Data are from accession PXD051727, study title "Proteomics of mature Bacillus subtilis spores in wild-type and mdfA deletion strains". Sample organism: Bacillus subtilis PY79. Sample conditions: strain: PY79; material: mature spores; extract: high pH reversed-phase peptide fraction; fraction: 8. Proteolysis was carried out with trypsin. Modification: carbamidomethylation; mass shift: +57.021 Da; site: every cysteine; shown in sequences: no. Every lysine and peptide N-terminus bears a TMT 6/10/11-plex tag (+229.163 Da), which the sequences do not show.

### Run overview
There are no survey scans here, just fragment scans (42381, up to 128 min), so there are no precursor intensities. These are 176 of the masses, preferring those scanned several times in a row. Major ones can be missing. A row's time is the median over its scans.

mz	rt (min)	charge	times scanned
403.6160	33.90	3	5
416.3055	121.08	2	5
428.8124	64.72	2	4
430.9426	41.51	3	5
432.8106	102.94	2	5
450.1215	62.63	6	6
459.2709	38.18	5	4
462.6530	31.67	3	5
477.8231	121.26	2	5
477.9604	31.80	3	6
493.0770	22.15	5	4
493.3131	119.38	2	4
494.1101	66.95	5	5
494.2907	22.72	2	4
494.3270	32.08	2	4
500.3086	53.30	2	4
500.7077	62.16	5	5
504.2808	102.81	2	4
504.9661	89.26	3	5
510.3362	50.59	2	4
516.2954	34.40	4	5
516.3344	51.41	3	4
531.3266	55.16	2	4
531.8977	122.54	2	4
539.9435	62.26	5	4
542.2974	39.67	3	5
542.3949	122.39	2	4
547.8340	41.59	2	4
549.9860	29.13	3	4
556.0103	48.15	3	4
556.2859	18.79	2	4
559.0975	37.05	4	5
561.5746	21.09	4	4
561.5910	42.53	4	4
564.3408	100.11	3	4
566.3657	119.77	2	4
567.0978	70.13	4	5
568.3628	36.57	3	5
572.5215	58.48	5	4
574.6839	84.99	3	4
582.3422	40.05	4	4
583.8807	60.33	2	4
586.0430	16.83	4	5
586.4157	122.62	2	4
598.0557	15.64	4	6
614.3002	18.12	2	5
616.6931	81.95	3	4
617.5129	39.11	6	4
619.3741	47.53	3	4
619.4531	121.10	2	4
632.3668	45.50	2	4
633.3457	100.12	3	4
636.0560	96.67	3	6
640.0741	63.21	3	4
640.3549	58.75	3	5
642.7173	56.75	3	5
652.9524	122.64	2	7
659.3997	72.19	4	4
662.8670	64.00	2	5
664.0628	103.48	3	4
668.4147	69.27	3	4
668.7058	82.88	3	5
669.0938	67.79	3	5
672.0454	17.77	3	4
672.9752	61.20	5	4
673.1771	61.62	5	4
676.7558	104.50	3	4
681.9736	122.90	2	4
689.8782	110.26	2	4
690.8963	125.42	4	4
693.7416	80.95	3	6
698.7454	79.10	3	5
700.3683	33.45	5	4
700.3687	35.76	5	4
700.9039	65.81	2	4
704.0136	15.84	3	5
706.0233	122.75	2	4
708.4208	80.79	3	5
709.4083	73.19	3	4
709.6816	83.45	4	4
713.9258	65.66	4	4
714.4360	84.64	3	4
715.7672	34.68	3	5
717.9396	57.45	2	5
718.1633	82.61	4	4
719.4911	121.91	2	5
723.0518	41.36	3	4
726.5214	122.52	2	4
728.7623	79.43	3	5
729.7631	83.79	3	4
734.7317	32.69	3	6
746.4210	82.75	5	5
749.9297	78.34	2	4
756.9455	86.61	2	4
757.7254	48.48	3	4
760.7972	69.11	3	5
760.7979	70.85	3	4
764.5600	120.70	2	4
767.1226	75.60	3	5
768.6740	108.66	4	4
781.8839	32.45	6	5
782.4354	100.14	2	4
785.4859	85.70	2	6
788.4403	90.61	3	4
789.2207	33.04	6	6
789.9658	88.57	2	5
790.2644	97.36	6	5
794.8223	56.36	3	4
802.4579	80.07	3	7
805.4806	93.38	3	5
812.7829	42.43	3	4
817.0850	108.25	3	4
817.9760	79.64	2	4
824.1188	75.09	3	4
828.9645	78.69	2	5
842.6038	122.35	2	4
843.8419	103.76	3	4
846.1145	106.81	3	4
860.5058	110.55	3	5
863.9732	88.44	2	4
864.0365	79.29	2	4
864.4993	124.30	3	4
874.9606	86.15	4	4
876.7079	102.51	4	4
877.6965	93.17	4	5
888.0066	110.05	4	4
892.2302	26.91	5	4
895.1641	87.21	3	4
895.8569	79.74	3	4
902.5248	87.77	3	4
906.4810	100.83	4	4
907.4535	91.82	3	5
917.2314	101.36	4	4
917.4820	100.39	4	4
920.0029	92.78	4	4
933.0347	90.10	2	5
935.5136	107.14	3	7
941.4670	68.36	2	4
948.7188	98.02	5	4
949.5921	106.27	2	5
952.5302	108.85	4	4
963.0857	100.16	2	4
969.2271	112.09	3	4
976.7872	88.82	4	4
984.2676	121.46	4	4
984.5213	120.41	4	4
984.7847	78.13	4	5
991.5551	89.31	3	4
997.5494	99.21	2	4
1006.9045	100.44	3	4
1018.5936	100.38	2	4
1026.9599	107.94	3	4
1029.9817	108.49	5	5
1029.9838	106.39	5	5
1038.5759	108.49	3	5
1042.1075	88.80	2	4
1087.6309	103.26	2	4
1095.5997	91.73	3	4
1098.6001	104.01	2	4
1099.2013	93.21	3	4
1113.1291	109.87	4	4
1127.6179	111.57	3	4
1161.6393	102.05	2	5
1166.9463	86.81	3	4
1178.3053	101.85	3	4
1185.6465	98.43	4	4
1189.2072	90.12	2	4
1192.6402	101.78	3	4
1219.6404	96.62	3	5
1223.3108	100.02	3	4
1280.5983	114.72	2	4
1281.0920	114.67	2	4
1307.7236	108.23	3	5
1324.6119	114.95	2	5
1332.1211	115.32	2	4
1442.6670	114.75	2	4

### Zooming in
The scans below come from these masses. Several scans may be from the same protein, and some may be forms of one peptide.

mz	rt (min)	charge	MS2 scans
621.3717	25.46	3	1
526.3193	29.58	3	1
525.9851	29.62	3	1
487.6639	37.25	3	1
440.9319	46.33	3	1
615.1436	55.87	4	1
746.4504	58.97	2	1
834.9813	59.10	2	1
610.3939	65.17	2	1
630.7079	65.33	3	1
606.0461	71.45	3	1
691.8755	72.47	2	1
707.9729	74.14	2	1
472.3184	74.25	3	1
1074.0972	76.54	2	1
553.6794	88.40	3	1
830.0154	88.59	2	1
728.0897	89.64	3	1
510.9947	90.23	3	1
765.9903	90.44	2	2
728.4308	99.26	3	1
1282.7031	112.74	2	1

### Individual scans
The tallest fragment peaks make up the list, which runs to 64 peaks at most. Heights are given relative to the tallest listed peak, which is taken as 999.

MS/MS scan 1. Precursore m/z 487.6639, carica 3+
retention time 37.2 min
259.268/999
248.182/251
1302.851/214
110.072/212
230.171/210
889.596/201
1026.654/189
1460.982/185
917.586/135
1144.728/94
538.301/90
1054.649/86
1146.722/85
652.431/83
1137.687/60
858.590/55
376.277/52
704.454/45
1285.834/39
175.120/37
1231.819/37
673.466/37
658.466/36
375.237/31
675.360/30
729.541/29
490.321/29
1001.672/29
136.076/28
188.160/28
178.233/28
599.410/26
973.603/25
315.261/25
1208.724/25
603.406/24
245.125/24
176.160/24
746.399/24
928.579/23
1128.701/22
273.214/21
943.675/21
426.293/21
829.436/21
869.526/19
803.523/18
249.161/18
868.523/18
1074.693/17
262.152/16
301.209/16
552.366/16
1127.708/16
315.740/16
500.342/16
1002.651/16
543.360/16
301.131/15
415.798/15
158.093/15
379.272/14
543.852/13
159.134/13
Matched peaks:
230.171: cleaved tag
273.214: a1
301.209: b1
376.277: y1
379.272: b3²⁺
490.321: y2
543.360: b6²⁺
603.406: y3
658.466: b2
704.454: y4
729.541: a3
803.523: y5
858.590: b4
1460.982: parent
Leading candidate: AKVTLNK
Posterior probability: 0.90
Source protein: D-alanyl-D-alanine carboxypeptidase DacA (dacA, P08750)

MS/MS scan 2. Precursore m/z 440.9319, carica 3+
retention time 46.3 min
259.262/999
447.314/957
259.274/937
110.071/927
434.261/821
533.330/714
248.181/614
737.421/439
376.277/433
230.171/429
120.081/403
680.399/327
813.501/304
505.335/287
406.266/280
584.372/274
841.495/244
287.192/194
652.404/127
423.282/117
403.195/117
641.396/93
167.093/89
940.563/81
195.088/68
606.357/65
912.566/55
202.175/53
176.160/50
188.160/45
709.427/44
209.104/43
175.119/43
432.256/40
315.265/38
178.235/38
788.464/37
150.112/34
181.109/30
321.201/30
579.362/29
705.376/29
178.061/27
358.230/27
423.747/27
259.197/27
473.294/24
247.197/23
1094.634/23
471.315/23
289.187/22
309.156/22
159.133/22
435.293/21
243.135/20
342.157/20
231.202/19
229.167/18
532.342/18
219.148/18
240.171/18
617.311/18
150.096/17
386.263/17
Matched peaks:
110.071: Imm-H
120.081: Imm-F
167.093: internal-GH-CO
181.109: internal-HA-CO
195.088: internal-GH
209.104: internal-HA
230.171: cleaved tag
259.197: a1
287.192: b1
321.201: y4²⁺
342.157: internal-FGH
376.277: y1
406.266: a2
434.261: b2
447.314: y2
505.335: a3
533.330: b3
584.372: y3
641.396: y4
652.404: a4
680.399: b4
709.427: a5
737.421: b5
788.464: y5
Leading candidate: GFVFGHAK
Posterior probability: 0.99
Source protein: Uncharacterized protein YcsD (ycsD, P42961)

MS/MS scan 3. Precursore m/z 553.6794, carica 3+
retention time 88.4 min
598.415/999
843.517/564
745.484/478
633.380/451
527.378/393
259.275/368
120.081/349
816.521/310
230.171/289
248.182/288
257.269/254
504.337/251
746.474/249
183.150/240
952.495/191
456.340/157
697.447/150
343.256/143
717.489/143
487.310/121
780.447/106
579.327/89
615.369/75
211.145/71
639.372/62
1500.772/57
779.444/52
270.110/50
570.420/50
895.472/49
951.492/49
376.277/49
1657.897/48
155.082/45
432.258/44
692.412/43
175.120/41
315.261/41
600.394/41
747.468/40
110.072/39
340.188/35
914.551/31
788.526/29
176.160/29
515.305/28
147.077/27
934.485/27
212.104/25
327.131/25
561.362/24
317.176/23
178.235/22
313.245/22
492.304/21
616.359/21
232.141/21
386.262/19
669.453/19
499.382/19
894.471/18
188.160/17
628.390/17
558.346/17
Matched peaks:
120.081: Imm-F
147.077: y1
183.150: internal-PI-CO
211.145: internal-PI
230.171: cleaved tag
315.261: a1
340.188: internal-PIE
343.256: b1
456.340: b2
487.310: y2-NH3
499.382: a3
504.337: y2
527.378: b3
570.420: a4
598.415: b4
600.394: internal-IEK
615.369: y3-H2O
616.359: y3-NH3
633.380: y3
697.447: internal-PIEK
717.489: a5
745.484: b5
788.526: a6
816.521: b6
843.517: y5
914.551: y6
Leading candidate: LLAAFAPIEKQ
Posterior probability: 0.99
Source protein: ATP-dependent DNA helicase PcrA (pcrA, O34580)

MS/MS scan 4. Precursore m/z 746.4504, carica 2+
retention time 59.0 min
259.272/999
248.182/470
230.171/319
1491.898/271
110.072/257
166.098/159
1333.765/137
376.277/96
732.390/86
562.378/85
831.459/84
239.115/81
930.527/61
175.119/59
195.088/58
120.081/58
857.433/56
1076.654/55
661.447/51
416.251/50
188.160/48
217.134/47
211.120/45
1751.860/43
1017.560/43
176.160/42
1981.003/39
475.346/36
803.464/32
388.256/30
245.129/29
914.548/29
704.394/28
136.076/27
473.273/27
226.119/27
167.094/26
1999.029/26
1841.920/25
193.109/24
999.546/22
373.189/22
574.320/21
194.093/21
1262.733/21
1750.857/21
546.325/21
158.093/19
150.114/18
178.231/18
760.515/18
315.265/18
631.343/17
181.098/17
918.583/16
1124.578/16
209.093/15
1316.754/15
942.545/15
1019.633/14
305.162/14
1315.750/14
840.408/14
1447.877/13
Matched peaks:
230.171: cleaved tag
376.277: y1
388.256: a1
416.251: b1
473.273: b2
475.346: y2
546.325: a3
562.378: y3
574.320: b3
631.343: b4
661.447: y4
704.394: a5
732.390: b5
760.515: y5
803.464: a6
831.459: b6
918.583: y7
930.527: b7
999.546: b8-H2O
1017.560: b8
1019.633: y8
1076.654: y9
1491.898: parent
Leading candidate: WGTGTVVSVK
Posterior probability: 0.99
Source protein: ATP-dependent DNA helicase PcrA (pcrA, O34580)

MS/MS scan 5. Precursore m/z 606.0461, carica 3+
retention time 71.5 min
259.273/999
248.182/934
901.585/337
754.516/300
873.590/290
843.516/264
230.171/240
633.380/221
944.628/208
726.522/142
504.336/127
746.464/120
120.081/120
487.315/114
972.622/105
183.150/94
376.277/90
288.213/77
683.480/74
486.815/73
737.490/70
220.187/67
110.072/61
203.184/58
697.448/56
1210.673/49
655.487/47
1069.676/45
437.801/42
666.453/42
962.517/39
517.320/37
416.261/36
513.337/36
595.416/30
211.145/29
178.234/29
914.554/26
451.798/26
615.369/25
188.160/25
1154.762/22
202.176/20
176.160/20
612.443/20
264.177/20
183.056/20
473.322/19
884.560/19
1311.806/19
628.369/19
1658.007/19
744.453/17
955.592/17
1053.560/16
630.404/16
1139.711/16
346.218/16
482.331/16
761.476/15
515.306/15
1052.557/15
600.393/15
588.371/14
Matched peaks:
120.081: Imm-F
230.171: cleaved tag
482.331: b2-NH3
486.815: b7²⁺
487.315: y2-NH3
504.336: y2
595.416: b3-NH3
600.393: internal-IEK
612.443: b3
615.369: y3-H2O
633.380: y3
655.487: a4
666.453: b4-NH3
683.480: b4
697.448: internal-PIEK
726.522: a5
737.490: b5-NH3
746.464: y4
754.516: b5
843.516: y5
873.590: a6
884.560: b6-NH3
901.585: b6
914.554: y6
944.628: a7
955.592: b7-NH3
972.622: b7
1069.676: b8
1311.806: b10
Leading candidate: RLLAAFAPIEKQ isolated at M+1
Posterior probability: 0.99
Source protein: ATP-dependent DNA helicase PcrA (pcrA, O34580)

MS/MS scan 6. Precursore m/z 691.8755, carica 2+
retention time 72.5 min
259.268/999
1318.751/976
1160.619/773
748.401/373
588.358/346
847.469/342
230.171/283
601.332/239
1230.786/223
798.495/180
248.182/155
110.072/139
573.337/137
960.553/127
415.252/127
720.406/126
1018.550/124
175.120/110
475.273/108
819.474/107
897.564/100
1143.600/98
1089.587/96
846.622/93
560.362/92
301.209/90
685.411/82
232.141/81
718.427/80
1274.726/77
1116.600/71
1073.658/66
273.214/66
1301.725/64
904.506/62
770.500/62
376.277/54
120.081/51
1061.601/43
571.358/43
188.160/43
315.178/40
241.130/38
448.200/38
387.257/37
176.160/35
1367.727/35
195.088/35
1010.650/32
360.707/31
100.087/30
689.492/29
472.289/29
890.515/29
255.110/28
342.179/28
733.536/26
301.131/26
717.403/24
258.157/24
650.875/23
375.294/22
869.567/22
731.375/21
Matched peaks:
120.081: Imm-F
175.120: y1
230.171: cleaved tag
258.157: y2-CH4SO
273.214: a1
301.209: b1
387.257: a2
415.252: b2
448.200: internal-NWF
472.289: y4-CH4SO
571.358: y5-CH4SO
573.337: a3
601.332: b3
718.427: y6-CH4SO
720.406: a4
731.375: b4-NH3
748.401: b4
819.474: a5
847.469: b5
904.506: y7-CH4SO
960.553: b6
1018.550: y8-CH4SO
1061.601: b7
Leading candidate: ANWFVLTM[+15.9949]R
Posterior probability: 0.99
Source protein: D-alanyl-D-alanine carboxypeptidase DacA (dacA, P08750)

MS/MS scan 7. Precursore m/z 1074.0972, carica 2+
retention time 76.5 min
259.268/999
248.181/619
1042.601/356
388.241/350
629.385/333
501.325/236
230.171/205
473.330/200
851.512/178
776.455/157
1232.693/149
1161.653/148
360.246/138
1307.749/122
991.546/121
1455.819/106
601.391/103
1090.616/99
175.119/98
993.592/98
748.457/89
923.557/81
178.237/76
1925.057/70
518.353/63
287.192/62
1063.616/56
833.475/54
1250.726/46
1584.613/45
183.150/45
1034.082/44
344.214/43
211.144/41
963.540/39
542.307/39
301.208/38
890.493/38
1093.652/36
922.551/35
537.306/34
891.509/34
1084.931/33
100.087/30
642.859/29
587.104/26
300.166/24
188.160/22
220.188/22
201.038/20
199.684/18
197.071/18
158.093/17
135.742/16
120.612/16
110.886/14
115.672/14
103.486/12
Matched peaks:
158.093: y1-NH3
175.119: y1
230.171: cleaved tag
287.192: b1
360.246: a2
388.241: b2
473.330: a3
501.325: b3
542.307: y5-CH4SO
601.391: a4
629.385: b4
748.457: a5
776.455: b5
833.475: b6
851.512: y8-CH4SO
890.493: b7
922.551: y9-CH4SO
991.546: b8
993.592: y10-CH4SO
1090.616: b9
1161.653: b10
1232.693: b11
1250.726: y13-CH4SO
1307.749: y14-CH4SO
Leading candidate: GTIQFGGTVAAPIVGNIM[+15.9949]R
Posterior probability: 0.99
Source protein: Stage V sporulation protein D (spoVD, Q03524)

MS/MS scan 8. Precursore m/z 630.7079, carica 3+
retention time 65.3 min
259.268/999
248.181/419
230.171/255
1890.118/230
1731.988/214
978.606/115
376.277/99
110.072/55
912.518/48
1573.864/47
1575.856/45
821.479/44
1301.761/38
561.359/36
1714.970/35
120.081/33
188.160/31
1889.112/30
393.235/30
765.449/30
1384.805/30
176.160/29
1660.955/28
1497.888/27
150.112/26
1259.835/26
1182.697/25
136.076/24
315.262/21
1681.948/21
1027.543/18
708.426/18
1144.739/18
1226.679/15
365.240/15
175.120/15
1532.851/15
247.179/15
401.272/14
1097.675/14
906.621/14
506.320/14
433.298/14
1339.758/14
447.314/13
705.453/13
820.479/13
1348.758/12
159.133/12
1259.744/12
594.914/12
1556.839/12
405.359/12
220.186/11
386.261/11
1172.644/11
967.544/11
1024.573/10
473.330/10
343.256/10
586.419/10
Matched peaks:
120.081: Imm-F
136.076: Imm-Y
230.171: cleaved tag
365.240: a1
376.277: y1
393.235: b1
506.320: b2
561.359: y3
708.426: y4
765.449: y5
912.518: y6
978.606: b4
1027.543: y7
1182.697: b6
1384.805: y8
1497.888: y9
1890.118: parent
Leading candidate: YIKDFGFGQK
Posterior probability: 0.99
Source protein: Stage V sporulation protein D (spoVD, Q03524)

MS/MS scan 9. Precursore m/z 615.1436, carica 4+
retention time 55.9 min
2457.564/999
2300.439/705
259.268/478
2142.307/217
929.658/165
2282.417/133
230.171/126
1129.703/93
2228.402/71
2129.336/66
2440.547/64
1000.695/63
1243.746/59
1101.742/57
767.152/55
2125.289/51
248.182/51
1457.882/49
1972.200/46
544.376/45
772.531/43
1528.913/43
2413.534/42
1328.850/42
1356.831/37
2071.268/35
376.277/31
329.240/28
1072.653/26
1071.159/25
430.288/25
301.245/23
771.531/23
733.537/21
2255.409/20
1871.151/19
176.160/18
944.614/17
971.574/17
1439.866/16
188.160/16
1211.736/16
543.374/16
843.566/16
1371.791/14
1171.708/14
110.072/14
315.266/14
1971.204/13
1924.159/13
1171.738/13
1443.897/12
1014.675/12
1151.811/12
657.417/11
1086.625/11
Matched peaks:
230.171: cleaved tag
301.245: a1
329.240: b1
376.277: y1
430.288: b2
543.374: b3
657.417: b4
733.537: y2
929.658: y4
1000.695: y5
1014.675: b5
1101.742: y6
1129.703: b6
1243.746: b7
1356.831: b8
1439.866: b9-H2O
1443.897: y9
1457.882: b9
1528.913: b10
2129.336: y13
2457.564: parent
Leading candidate: VTLNKDNLTAPVKK
Posterior probability: 0.99
Source protein: D-alanyl-D-alanine carboxypeptidase DacA (dacA, P08750)

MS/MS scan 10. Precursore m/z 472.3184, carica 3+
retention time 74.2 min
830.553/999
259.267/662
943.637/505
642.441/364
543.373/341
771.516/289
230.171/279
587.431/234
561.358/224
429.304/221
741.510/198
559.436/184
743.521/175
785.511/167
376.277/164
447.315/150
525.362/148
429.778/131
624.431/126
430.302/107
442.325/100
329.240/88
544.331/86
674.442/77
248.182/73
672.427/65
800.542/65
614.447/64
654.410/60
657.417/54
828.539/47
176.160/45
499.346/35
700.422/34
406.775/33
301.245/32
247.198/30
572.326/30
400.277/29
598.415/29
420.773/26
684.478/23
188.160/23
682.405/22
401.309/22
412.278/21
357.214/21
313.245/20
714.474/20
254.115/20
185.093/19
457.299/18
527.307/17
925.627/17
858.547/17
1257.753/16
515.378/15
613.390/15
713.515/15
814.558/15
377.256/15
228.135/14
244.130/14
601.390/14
Matched peaks:
230.171: cleaved tag
301.245: a1
329.240: b1
376.277: y1
429.304: y2-H2O
442.325: b2
447.315: y2
515.378: a3
525.362: b3-H2O
543.373: b3
544.331: y3-NH3
561.358: y3
614.447: a4
624.431: b4-H2O
642.441: b4
657.417: y4-NH3
674.442: y4
713.515: a5
741.510: b5
Leading candidate: VITVVLNAK
Posterior probability: 0.99
Source protein: D-alanyl-D-alanine carboxypeptidase DacA (dacA, P08750)

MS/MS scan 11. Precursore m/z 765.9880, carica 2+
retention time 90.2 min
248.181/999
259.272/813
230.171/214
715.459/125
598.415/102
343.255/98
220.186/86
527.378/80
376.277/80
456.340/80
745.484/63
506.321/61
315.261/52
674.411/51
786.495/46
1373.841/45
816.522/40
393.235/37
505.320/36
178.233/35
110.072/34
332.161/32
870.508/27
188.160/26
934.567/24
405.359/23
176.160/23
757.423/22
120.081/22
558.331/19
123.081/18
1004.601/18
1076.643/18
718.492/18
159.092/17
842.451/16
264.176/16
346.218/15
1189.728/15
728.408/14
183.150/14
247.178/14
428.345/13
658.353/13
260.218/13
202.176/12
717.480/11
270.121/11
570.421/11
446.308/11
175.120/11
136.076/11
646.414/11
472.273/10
Relative to scan 3, this peptide measures about 128.05 Da lighter. The peaks in common include scan 3's b1, b2, b3, b4, b5 and b6. Moved by the same mass: that scan's y2 to 376.277 (y1 here), y3 to 505.320 (y2 here), y5 to 715.459 (y4 here), y6 to 786.495 (y5 here).
Matched peaks:
120.081: Imm-F
230.171: cleaved tag
315.261: a1
343.255: b1
376.277: y1
428.345: a2
456.340: b2
505.320: y2
527.378: b3
570.421: a4
598.415: b4
715.459: y4
745.484: b5
786.495: y5
816.522: b6
1004.601: y7
Leading candidate: LLAAFAPIEK
Posterior probability: 0.99
Source protein: ATP-dependent DNA helicase PcrA (pcrA, O34580)

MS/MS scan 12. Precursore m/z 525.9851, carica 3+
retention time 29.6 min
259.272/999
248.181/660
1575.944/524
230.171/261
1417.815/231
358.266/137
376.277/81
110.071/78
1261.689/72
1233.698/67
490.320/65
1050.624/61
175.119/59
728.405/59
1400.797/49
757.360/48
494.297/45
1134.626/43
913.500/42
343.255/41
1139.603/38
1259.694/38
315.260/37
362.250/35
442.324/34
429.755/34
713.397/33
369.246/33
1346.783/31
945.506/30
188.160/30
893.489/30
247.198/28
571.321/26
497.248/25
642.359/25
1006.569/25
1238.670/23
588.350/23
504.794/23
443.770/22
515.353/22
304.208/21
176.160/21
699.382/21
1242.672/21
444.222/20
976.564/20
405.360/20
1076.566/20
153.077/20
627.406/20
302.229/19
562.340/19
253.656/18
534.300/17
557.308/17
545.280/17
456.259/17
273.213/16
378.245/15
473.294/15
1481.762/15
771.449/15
Matched peaks:
175.119: y1
230.171: cleaved tag
315.260: a1
343.255: b1
442.324: b2
515.353: y2-NH3
627.406: b4
945.506: b7
1006.569: y7
1134.626: y8
1233.698: y9
1575.944: parent
Leading candidate: LVQGCTGVKR
Posterior probability: 0.90
Source protein: DNA polymerase III PolC-type (polC, P13267)

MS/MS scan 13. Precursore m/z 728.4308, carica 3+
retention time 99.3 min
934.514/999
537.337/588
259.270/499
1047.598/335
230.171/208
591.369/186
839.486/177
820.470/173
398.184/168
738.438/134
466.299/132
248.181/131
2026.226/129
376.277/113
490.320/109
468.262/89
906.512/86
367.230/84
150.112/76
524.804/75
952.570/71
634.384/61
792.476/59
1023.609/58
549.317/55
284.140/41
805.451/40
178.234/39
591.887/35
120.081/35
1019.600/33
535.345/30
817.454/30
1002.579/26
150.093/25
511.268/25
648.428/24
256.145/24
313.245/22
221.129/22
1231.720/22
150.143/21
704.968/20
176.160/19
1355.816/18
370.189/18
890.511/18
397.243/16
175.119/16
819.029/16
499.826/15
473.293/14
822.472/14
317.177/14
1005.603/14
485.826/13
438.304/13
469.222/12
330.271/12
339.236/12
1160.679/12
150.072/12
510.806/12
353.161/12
Matched peaks:
120.081: Imm-F
230.171: cleaved tag
256.145: internal-PW-CO
284.140: internal-PW
339.236: a1
367.230: b1
376.277: y1
398.184: internal-PWN
438.304: a2
466.299: b2
469.222: internal-APWN
473.293: y2-NH3
490.320: y2
511.268: internal-PWNI
537.337: b3
591.369: y3
634.384: b4
738.438: y4
792.476: a5
820.470: b5
839.486: y5
906.512: a6
934.514: b6
952.570: y6
1005.603: y7-H2O
1019.600: a7
1023.609: y7
1047.598: b7
1160.679: b8
1231.720: b9
Leading candidate: HVAPWNILAITFTNK
Posterior probability: 0.99
Source protein: ATP-dependent DNA helicase PcrA (pcrA, O34580)

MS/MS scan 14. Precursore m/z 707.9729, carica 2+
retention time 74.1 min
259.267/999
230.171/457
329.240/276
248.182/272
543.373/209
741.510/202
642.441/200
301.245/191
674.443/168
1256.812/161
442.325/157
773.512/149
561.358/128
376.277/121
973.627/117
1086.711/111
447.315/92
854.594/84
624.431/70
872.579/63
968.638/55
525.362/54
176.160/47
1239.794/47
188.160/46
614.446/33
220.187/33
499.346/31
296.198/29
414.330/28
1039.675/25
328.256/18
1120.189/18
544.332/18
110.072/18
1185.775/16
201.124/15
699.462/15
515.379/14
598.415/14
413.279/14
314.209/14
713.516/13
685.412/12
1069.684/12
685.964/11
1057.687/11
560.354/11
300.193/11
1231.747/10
Same neutral mass as scan 10, at another charge and at about the same time. The peaks in common include that scan's b2, b3, b4, b5, y1, y2, y3 and y4.
Matched peaks:
201.124: internal-TV
230.171: cleaved tag
296.198: internal-ITV-H2O
300.193: internal-TVV
301.245: a1
314.209: internal-ITV
329.240: b1
376.277: y1
413.279: internal-ITVV
414.330: a2
442.325: b2
447.315: y2
515.379: a3
525.362: b3-H2O
543.373: b3
544.332: y3-NH3
561.358: y3
614.446: a4
624.431: b4-H2O
642.441: b4
674.443: y4
699.462: parent-NH3²⁺
713.516: a5
741.510: b5
773.512: y5
854.594: b6
872.579: y6
968.638: b7
973.627: y7
1039.675: b8
1069.684: y8-NH3
1086.711: y8
Leading candidate: VITVVLNAK
Posterior probability: 0.99
Source protein: D-alanyl-D-alanine carboxypeptidase DacA (dacA, P08750)

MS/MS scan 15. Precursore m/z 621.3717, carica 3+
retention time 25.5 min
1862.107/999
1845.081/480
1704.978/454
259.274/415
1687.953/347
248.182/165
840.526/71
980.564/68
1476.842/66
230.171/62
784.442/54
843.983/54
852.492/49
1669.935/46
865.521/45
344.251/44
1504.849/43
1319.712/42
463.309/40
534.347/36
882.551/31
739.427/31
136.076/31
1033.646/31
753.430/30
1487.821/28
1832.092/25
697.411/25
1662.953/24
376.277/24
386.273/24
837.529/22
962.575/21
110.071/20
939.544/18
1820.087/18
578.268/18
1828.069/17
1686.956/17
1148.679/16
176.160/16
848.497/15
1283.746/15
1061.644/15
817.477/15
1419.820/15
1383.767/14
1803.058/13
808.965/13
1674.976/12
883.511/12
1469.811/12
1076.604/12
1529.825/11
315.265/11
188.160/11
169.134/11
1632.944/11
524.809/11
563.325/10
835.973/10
Matched peaks:
136.076: Imm-Y
230.171: cleaved tag
376.277: y1
386.273: b1
463.309: y2
534.347: y3
697.411: y4
784.442: y5
865.521: b6-NH3
882.551: b6
883.511: y6
962.575: b7-NH3
980.564: y7
1061.644: b8-NH3
1148.679: b9-NH3
1419.820: y11
1469.811: b12-NH3
1476.842: y12
1862.107: parent
Leading candidate: RGPVSRPVSYASK
Posterior probability: 0.90
Source protein: ATP-dependent DNA helicase PcrA (pcrA, O34580)

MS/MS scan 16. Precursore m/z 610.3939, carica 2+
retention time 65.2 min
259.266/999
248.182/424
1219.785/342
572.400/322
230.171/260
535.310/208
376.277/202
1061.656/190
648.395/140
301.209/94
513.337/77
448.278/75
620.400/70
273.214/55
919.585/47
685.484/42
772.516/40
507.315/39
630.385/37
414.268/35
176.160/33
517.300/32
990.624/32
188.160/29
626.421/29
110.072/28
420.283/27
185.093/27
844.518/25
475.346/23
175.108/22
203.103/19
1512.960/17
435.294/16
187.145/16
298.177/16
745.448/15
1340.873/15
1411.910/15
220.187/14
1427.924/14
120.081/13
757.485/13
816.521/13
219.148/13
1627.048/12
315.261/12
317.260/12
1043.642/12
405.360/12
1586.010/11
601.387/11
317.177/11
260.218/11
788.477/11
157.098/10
Matched peaks:
120.081: Imm-F
230.171: cleaved tag
273.214: a1
298.177: internal-SLP
301.209: b1
376.277: y1
420.283: a2
448.278: b2
475.346: y2
507.315: a3
517.300: b3-H2O
535.310: b3
572.400: y3
601.387: parent-H2O²⁺
620.400: a4
630.385: b4-H2O
648.395: b4
685.484: y4
745.448: b5
772.516: y5
816.521: a6
844.518: b6
919.585: y6
1219.785: parent
Leading candidate: AFSLPVK
Posterior probability: 0.99
Source protein: D-alanyl-D-alanine carboxypeptidase DacA (dacA, P08750)

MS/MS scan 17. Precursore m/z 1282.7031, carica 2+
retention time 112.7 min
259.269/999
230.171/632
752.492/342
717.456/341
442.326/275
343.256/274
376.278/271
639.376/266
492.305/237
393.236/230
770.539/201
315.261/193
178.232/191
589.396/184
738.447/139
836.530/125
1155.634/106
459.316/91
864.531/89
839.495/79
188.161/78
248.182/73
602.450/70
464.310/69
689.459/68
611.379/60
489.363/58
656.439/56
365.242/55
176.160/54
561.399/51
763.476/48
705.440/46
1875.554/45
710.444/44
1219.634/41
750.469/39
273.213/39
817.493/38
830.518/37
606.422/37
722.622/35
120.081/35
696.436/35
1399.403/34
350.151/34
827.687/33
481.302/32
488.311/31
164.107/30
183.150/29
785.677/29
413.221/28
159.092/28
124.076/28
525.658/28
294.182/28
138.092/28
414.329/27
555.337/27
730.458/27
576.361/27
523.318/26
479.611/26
Matched peaks:
120.081: Imm-F
159.092: Imm-W
230.171: cleaved tag
315.261: a1
343.256: b1
376.278: y1
414.329: a2
442.326: b2
489.363: y2
561.399: a3
589.396: b3
602.450: y3
689.459: a4
717.456: b4
770.539: y5
836.530: a5
864.531: b5
Leading candidate: IVFQFPM[+15.9949]YWYSSPALLK
Posterior probability: 0.99
Source protein: Uncharacterized NAD(P)H oxidoreductase YrkL (yrkL, P54439)

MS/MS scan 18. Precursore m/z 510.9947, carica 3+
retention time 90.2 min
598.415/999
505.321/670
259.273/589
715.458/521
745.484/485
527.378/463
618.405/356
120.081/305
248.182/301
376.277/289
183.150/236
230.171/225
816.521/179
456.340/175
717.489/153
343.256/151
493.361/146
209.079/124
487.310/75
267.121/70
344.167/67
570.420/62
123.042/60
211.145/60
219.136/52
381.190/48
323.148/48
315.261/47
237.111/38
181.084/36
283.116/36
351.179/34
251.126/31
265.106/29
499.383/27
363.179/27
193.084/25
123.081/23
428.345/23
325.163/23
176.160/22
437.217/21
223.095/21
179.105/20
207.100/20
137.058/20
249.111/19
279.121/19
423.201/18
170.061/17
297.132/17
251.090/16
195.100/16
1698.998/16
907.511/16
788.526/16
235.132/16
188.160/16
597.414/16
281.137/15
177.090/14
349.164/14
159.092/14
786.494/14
Same neutral mass as scan 11, in a different charge state and at about the same time. Recurring here: scan 11's b3, b4, b5, b6, y1, y2, y4 and y5.
Matched peaks:
120.081: Imm-F
183.150: internal-PI-CO
211.145: internal-PI
230.171: cleaved tag
315.261: a1
343.256: b1
376.277: y1
428.345: a2
456.340: b2
487.310: y2-H2O
499.383: a3
505.321: y2
527.378: b3
570.420: a4
598.415: b4
618.405: y3
715.458: y4
717.489: a5
745.484: b5
786.494: y5
788.526: a6
816.521: b6
Leading candidate: LLAAFAPIEK
Posterior probability: 0.99
Source protein: ATP-dependent DNA helicase PcrA (pcrA, O34580)

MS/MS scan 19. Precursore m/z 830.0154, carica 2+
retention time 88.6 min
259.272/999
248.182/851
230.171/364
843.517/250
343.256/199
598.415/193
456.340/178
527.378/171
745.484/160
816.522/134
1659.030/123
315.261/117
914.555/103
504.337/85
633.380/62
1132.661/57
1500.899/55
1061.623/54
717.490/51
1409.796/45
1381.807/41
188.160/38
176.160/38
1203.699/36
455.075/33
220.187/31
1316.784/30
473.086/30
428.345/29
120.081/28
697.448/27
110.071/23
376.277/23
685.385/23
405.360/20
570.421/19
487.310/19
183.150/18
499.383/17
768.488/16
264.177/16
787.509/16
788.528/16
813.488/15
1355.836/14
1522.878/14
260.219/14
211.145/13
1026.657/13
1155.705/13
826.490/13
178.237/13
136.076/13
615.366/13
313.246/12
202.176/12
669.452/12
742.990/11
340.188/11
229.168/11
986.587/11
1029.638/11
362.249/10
The same neutral mass as scan 3, at another charge and at about the same time. The peaks in common include that scan's b3, b4, b5, b6, y2, y3, y5 and y6.
Matched peaks:
120.081: Imm-F
230.171: cleaved tag
315.261: a1
340.188: internal-PIE
343.256: b1
428.345: a2
456.340: b2
487.310: y2-NH3
499.383: a3
504.337: y2
527.378: b3
570.421: a4
598.415: b4
615.366: y3-H2O
633.380: y3
697.448: internal-PIEK
717.490: a5
745.484: b5
788.528: a6
816.522: b6
826.490: y5-NH3
843.517: y5
914.555: y6
1026.657: b8
1061.623: y7
1132.661: y8
1155.705: b9
1203.699: y9
1316.784: y10
1659.030: parent
Leading candidate: LLAAFAPIEKQ
Posterior probability: 0.99
Source protein: ATP-dependent DNA helicase PcrA (pcrA, O34580)

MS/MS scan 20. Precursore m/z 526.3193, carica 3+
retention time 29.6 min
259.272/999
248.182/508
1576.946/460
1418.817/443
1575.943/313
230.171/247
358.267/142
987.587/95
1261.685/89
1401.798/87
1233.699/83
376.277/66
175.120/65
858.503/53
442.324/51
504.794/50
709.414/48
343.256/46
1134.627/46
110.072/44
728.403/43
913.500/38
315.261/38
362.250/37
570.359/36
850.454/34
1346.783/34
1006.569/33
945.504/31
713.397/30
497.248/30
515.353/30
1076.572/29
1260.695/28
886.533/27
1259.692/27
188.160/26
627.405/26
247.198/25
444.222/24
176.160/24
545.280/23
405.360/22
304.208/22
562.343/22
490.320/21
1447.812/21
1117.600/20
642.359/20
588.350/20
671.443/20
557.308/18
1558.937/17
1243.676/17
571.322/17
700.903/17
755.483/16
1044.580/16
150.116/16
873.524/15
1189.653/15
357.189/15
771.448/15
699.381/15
Matched peaks:
175.120: y1
230.171: cleaved tag
315.261: a1
343.256: b1
442.324: b2
515.353: y2-NH3
627.405: b4
671.443: y4-NH3
945.504: b7
1006.569: y7
1044.580: b8
1117.600: y8-NH3
1134.627: y8
1233.699: y9
1575.943: parent
1576.946: parent M+1
Leading candidate: LVQGCTGVKR isolated at M+1
Posterior probability: 0.90
Source protein: DNA polymerase III PolC-type (polC, P13267)

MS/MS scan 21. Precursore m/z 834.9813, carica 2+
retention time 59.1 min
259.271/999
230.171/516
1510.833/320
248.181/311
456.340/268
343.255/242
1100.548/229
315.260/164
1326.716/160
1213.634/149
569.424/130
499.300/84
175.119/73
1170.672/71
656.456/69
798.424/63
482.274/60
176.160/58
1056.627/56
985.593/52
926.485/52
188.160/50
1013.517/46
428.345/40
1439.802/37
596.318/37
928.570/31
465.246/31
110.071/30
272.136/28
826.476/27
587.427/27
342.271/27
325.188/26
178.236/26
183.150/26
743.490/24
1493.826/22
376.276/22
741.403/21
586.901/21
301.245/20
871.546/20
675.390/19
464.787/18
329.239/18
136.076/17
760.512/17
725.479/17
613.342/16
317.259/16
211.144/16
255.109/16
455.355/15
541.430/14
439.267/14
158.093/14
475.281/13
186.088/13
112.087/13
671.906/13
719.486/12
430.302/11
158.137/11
Matched peaks:
112.087: Imm-R-NH3
158.093: y1-NH3
175.119: y1
183.150: internal-PL-CO
186.088: internal-QG
211.144: internal-PL
230.171: cleaved tag
272.136: y2-NH3
315.260: a1
325.188: internal-NPL
343.255: b1
428.345: a2
456.340: b2
482.274: y4-NH3
499.300: y4
541.430: a3
569.424: b3
596.318: y5-NH3
613.342: y5
656.456: b4
725.479: b5-H2O
741.403: y7
743.490: b5
798.424: y8
826.476: parent-NH3²⁺
871.546: b6
926.485: y9
928.570: b7
985.593: b8
1013.517: y10
1056.627: b9
1100.548: y11
1170.672: b10
1213.634: y12
1326.716: y13
Leading candidate: ILISSQGGANPLNR
Posterior probability: 0.99
Source protein: DNA polymerase III PolC-type (polC, P13267)

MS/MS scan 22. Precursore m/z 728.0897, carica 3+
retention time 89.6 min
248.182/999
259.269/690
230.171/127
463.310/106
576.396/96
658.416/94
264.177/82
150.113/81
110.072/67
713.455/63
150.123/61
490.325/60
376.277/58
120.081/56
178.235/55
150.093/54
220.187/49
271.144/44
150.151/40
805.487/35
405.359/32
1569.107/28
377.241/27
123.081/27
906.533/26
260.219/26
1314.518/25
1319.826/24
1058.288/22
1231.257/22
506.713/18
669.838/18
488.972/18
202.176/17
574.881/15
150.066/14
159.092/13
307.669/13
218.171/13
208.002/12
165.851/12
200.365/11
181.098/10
Matched peaks:
110.072: Imm-H
120.081: Imm-F
230.171: cleaved tag
376.277: y1
377.241: b1
463.310: y2
490.325: b2
576.396: y3
658.416: b4
713.455: y4
805.487: b5
906.533: b6
Leading candidate: FLPAFTQYGTLHLSK isolated at M+1
Posterior probability: 0.99
Source protein: Uncharacterized NAD(P)H oxidoreductase YrkL (yrkL, P54439)

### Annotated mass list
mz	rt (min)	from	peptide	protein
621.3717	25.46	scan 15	RGPVSRPVSYASK	pcrA
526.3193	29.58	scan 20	LVQGCTGVKR isolated at M+1	polC
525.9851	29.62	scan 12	LVQGCTGVKR	polC
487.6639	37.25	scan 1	AKVTLNK	dacA
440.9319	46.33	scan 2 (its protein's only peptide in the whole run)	GFVFGHAK	ycsD (rests on one peptide)
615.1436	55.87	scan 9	VTLNKDNLTAPVKK	dacA
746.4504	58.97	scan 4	WGTGTVVSVK	pcrA
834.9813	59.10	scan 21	ILISSQGGANPLNR	polC
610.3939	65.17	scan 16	AFSLPVK	dacA
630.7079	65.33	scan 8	YIKDFGFGQK	spoVD
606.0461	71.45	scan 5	RLLAAFAPIEKQ isolated at M+1	pcrA
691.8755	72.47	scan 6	ANWFVLTM[+15.9949]R	dacA
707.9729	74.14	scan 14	VITVVLNAK	dacA
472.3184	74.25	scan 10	VITVVLNAK	dacA
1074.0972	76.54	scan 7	GTIQFGGTVAAPIVGNIM[+15.9949]R	spoVD
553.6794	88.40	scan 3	LLAAFAPIEKQ	pcrA
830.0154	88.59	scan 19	LLAAFAPIEKQ	pcrA
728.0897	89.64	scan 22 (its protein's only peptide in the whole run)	FLPAFTQYGTLHLSK isolated at M+1	yrkL (rests on one peptide)
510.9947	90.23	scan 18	LLAAFAPIEK	pcrA
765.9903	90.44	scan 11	LLAAFAPIEK	pcrA
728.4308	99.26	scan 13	HVAPWNILAITFTNK	pcrA
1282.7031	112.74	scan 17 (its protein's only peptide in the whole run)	IVFQFPM[+15.9949]YWYSSPALLK	yrkL (rests on one peptide)

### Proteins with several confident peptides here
- Scans 1, 6, 9, 10, 14 and 16: 5 peptides of D-alanyl-D-alanine carboxypeptidase DacA (dacA, P08750). These scans cover residues 280-288, 345-351, 360-375 and 414-422 of its 443 residues.
- Scans 3, 4, 5, 11, 13, 15, 18 and 19: 6 peptides of ATP-dependent DNA helicase PcrA (pcrA, O34580). These scans cover residues 53-67, 668-680, 699-708 and 728-739 of its 739 residues.
- Scans 7 and 8: 2 peptides of Stage V sporulation protein D (spoVD, Q03524). These scans cover residues 370-379 and 539-557 of its 646 residues.
- Scans 12, 20 and 21: 2 peptides of DNA polymerase III PolC-type (polC, P13267). These scans cover residues 750-763 and 1029-1038 of its 1437 residues.
- Scans 17 and 22: 2 peptides of Uncharacterized NAD(P)H oxidoreductase YrkL (yrkL, P54439). These scans cover residues 60-76 and 142-156 of its 174 residues.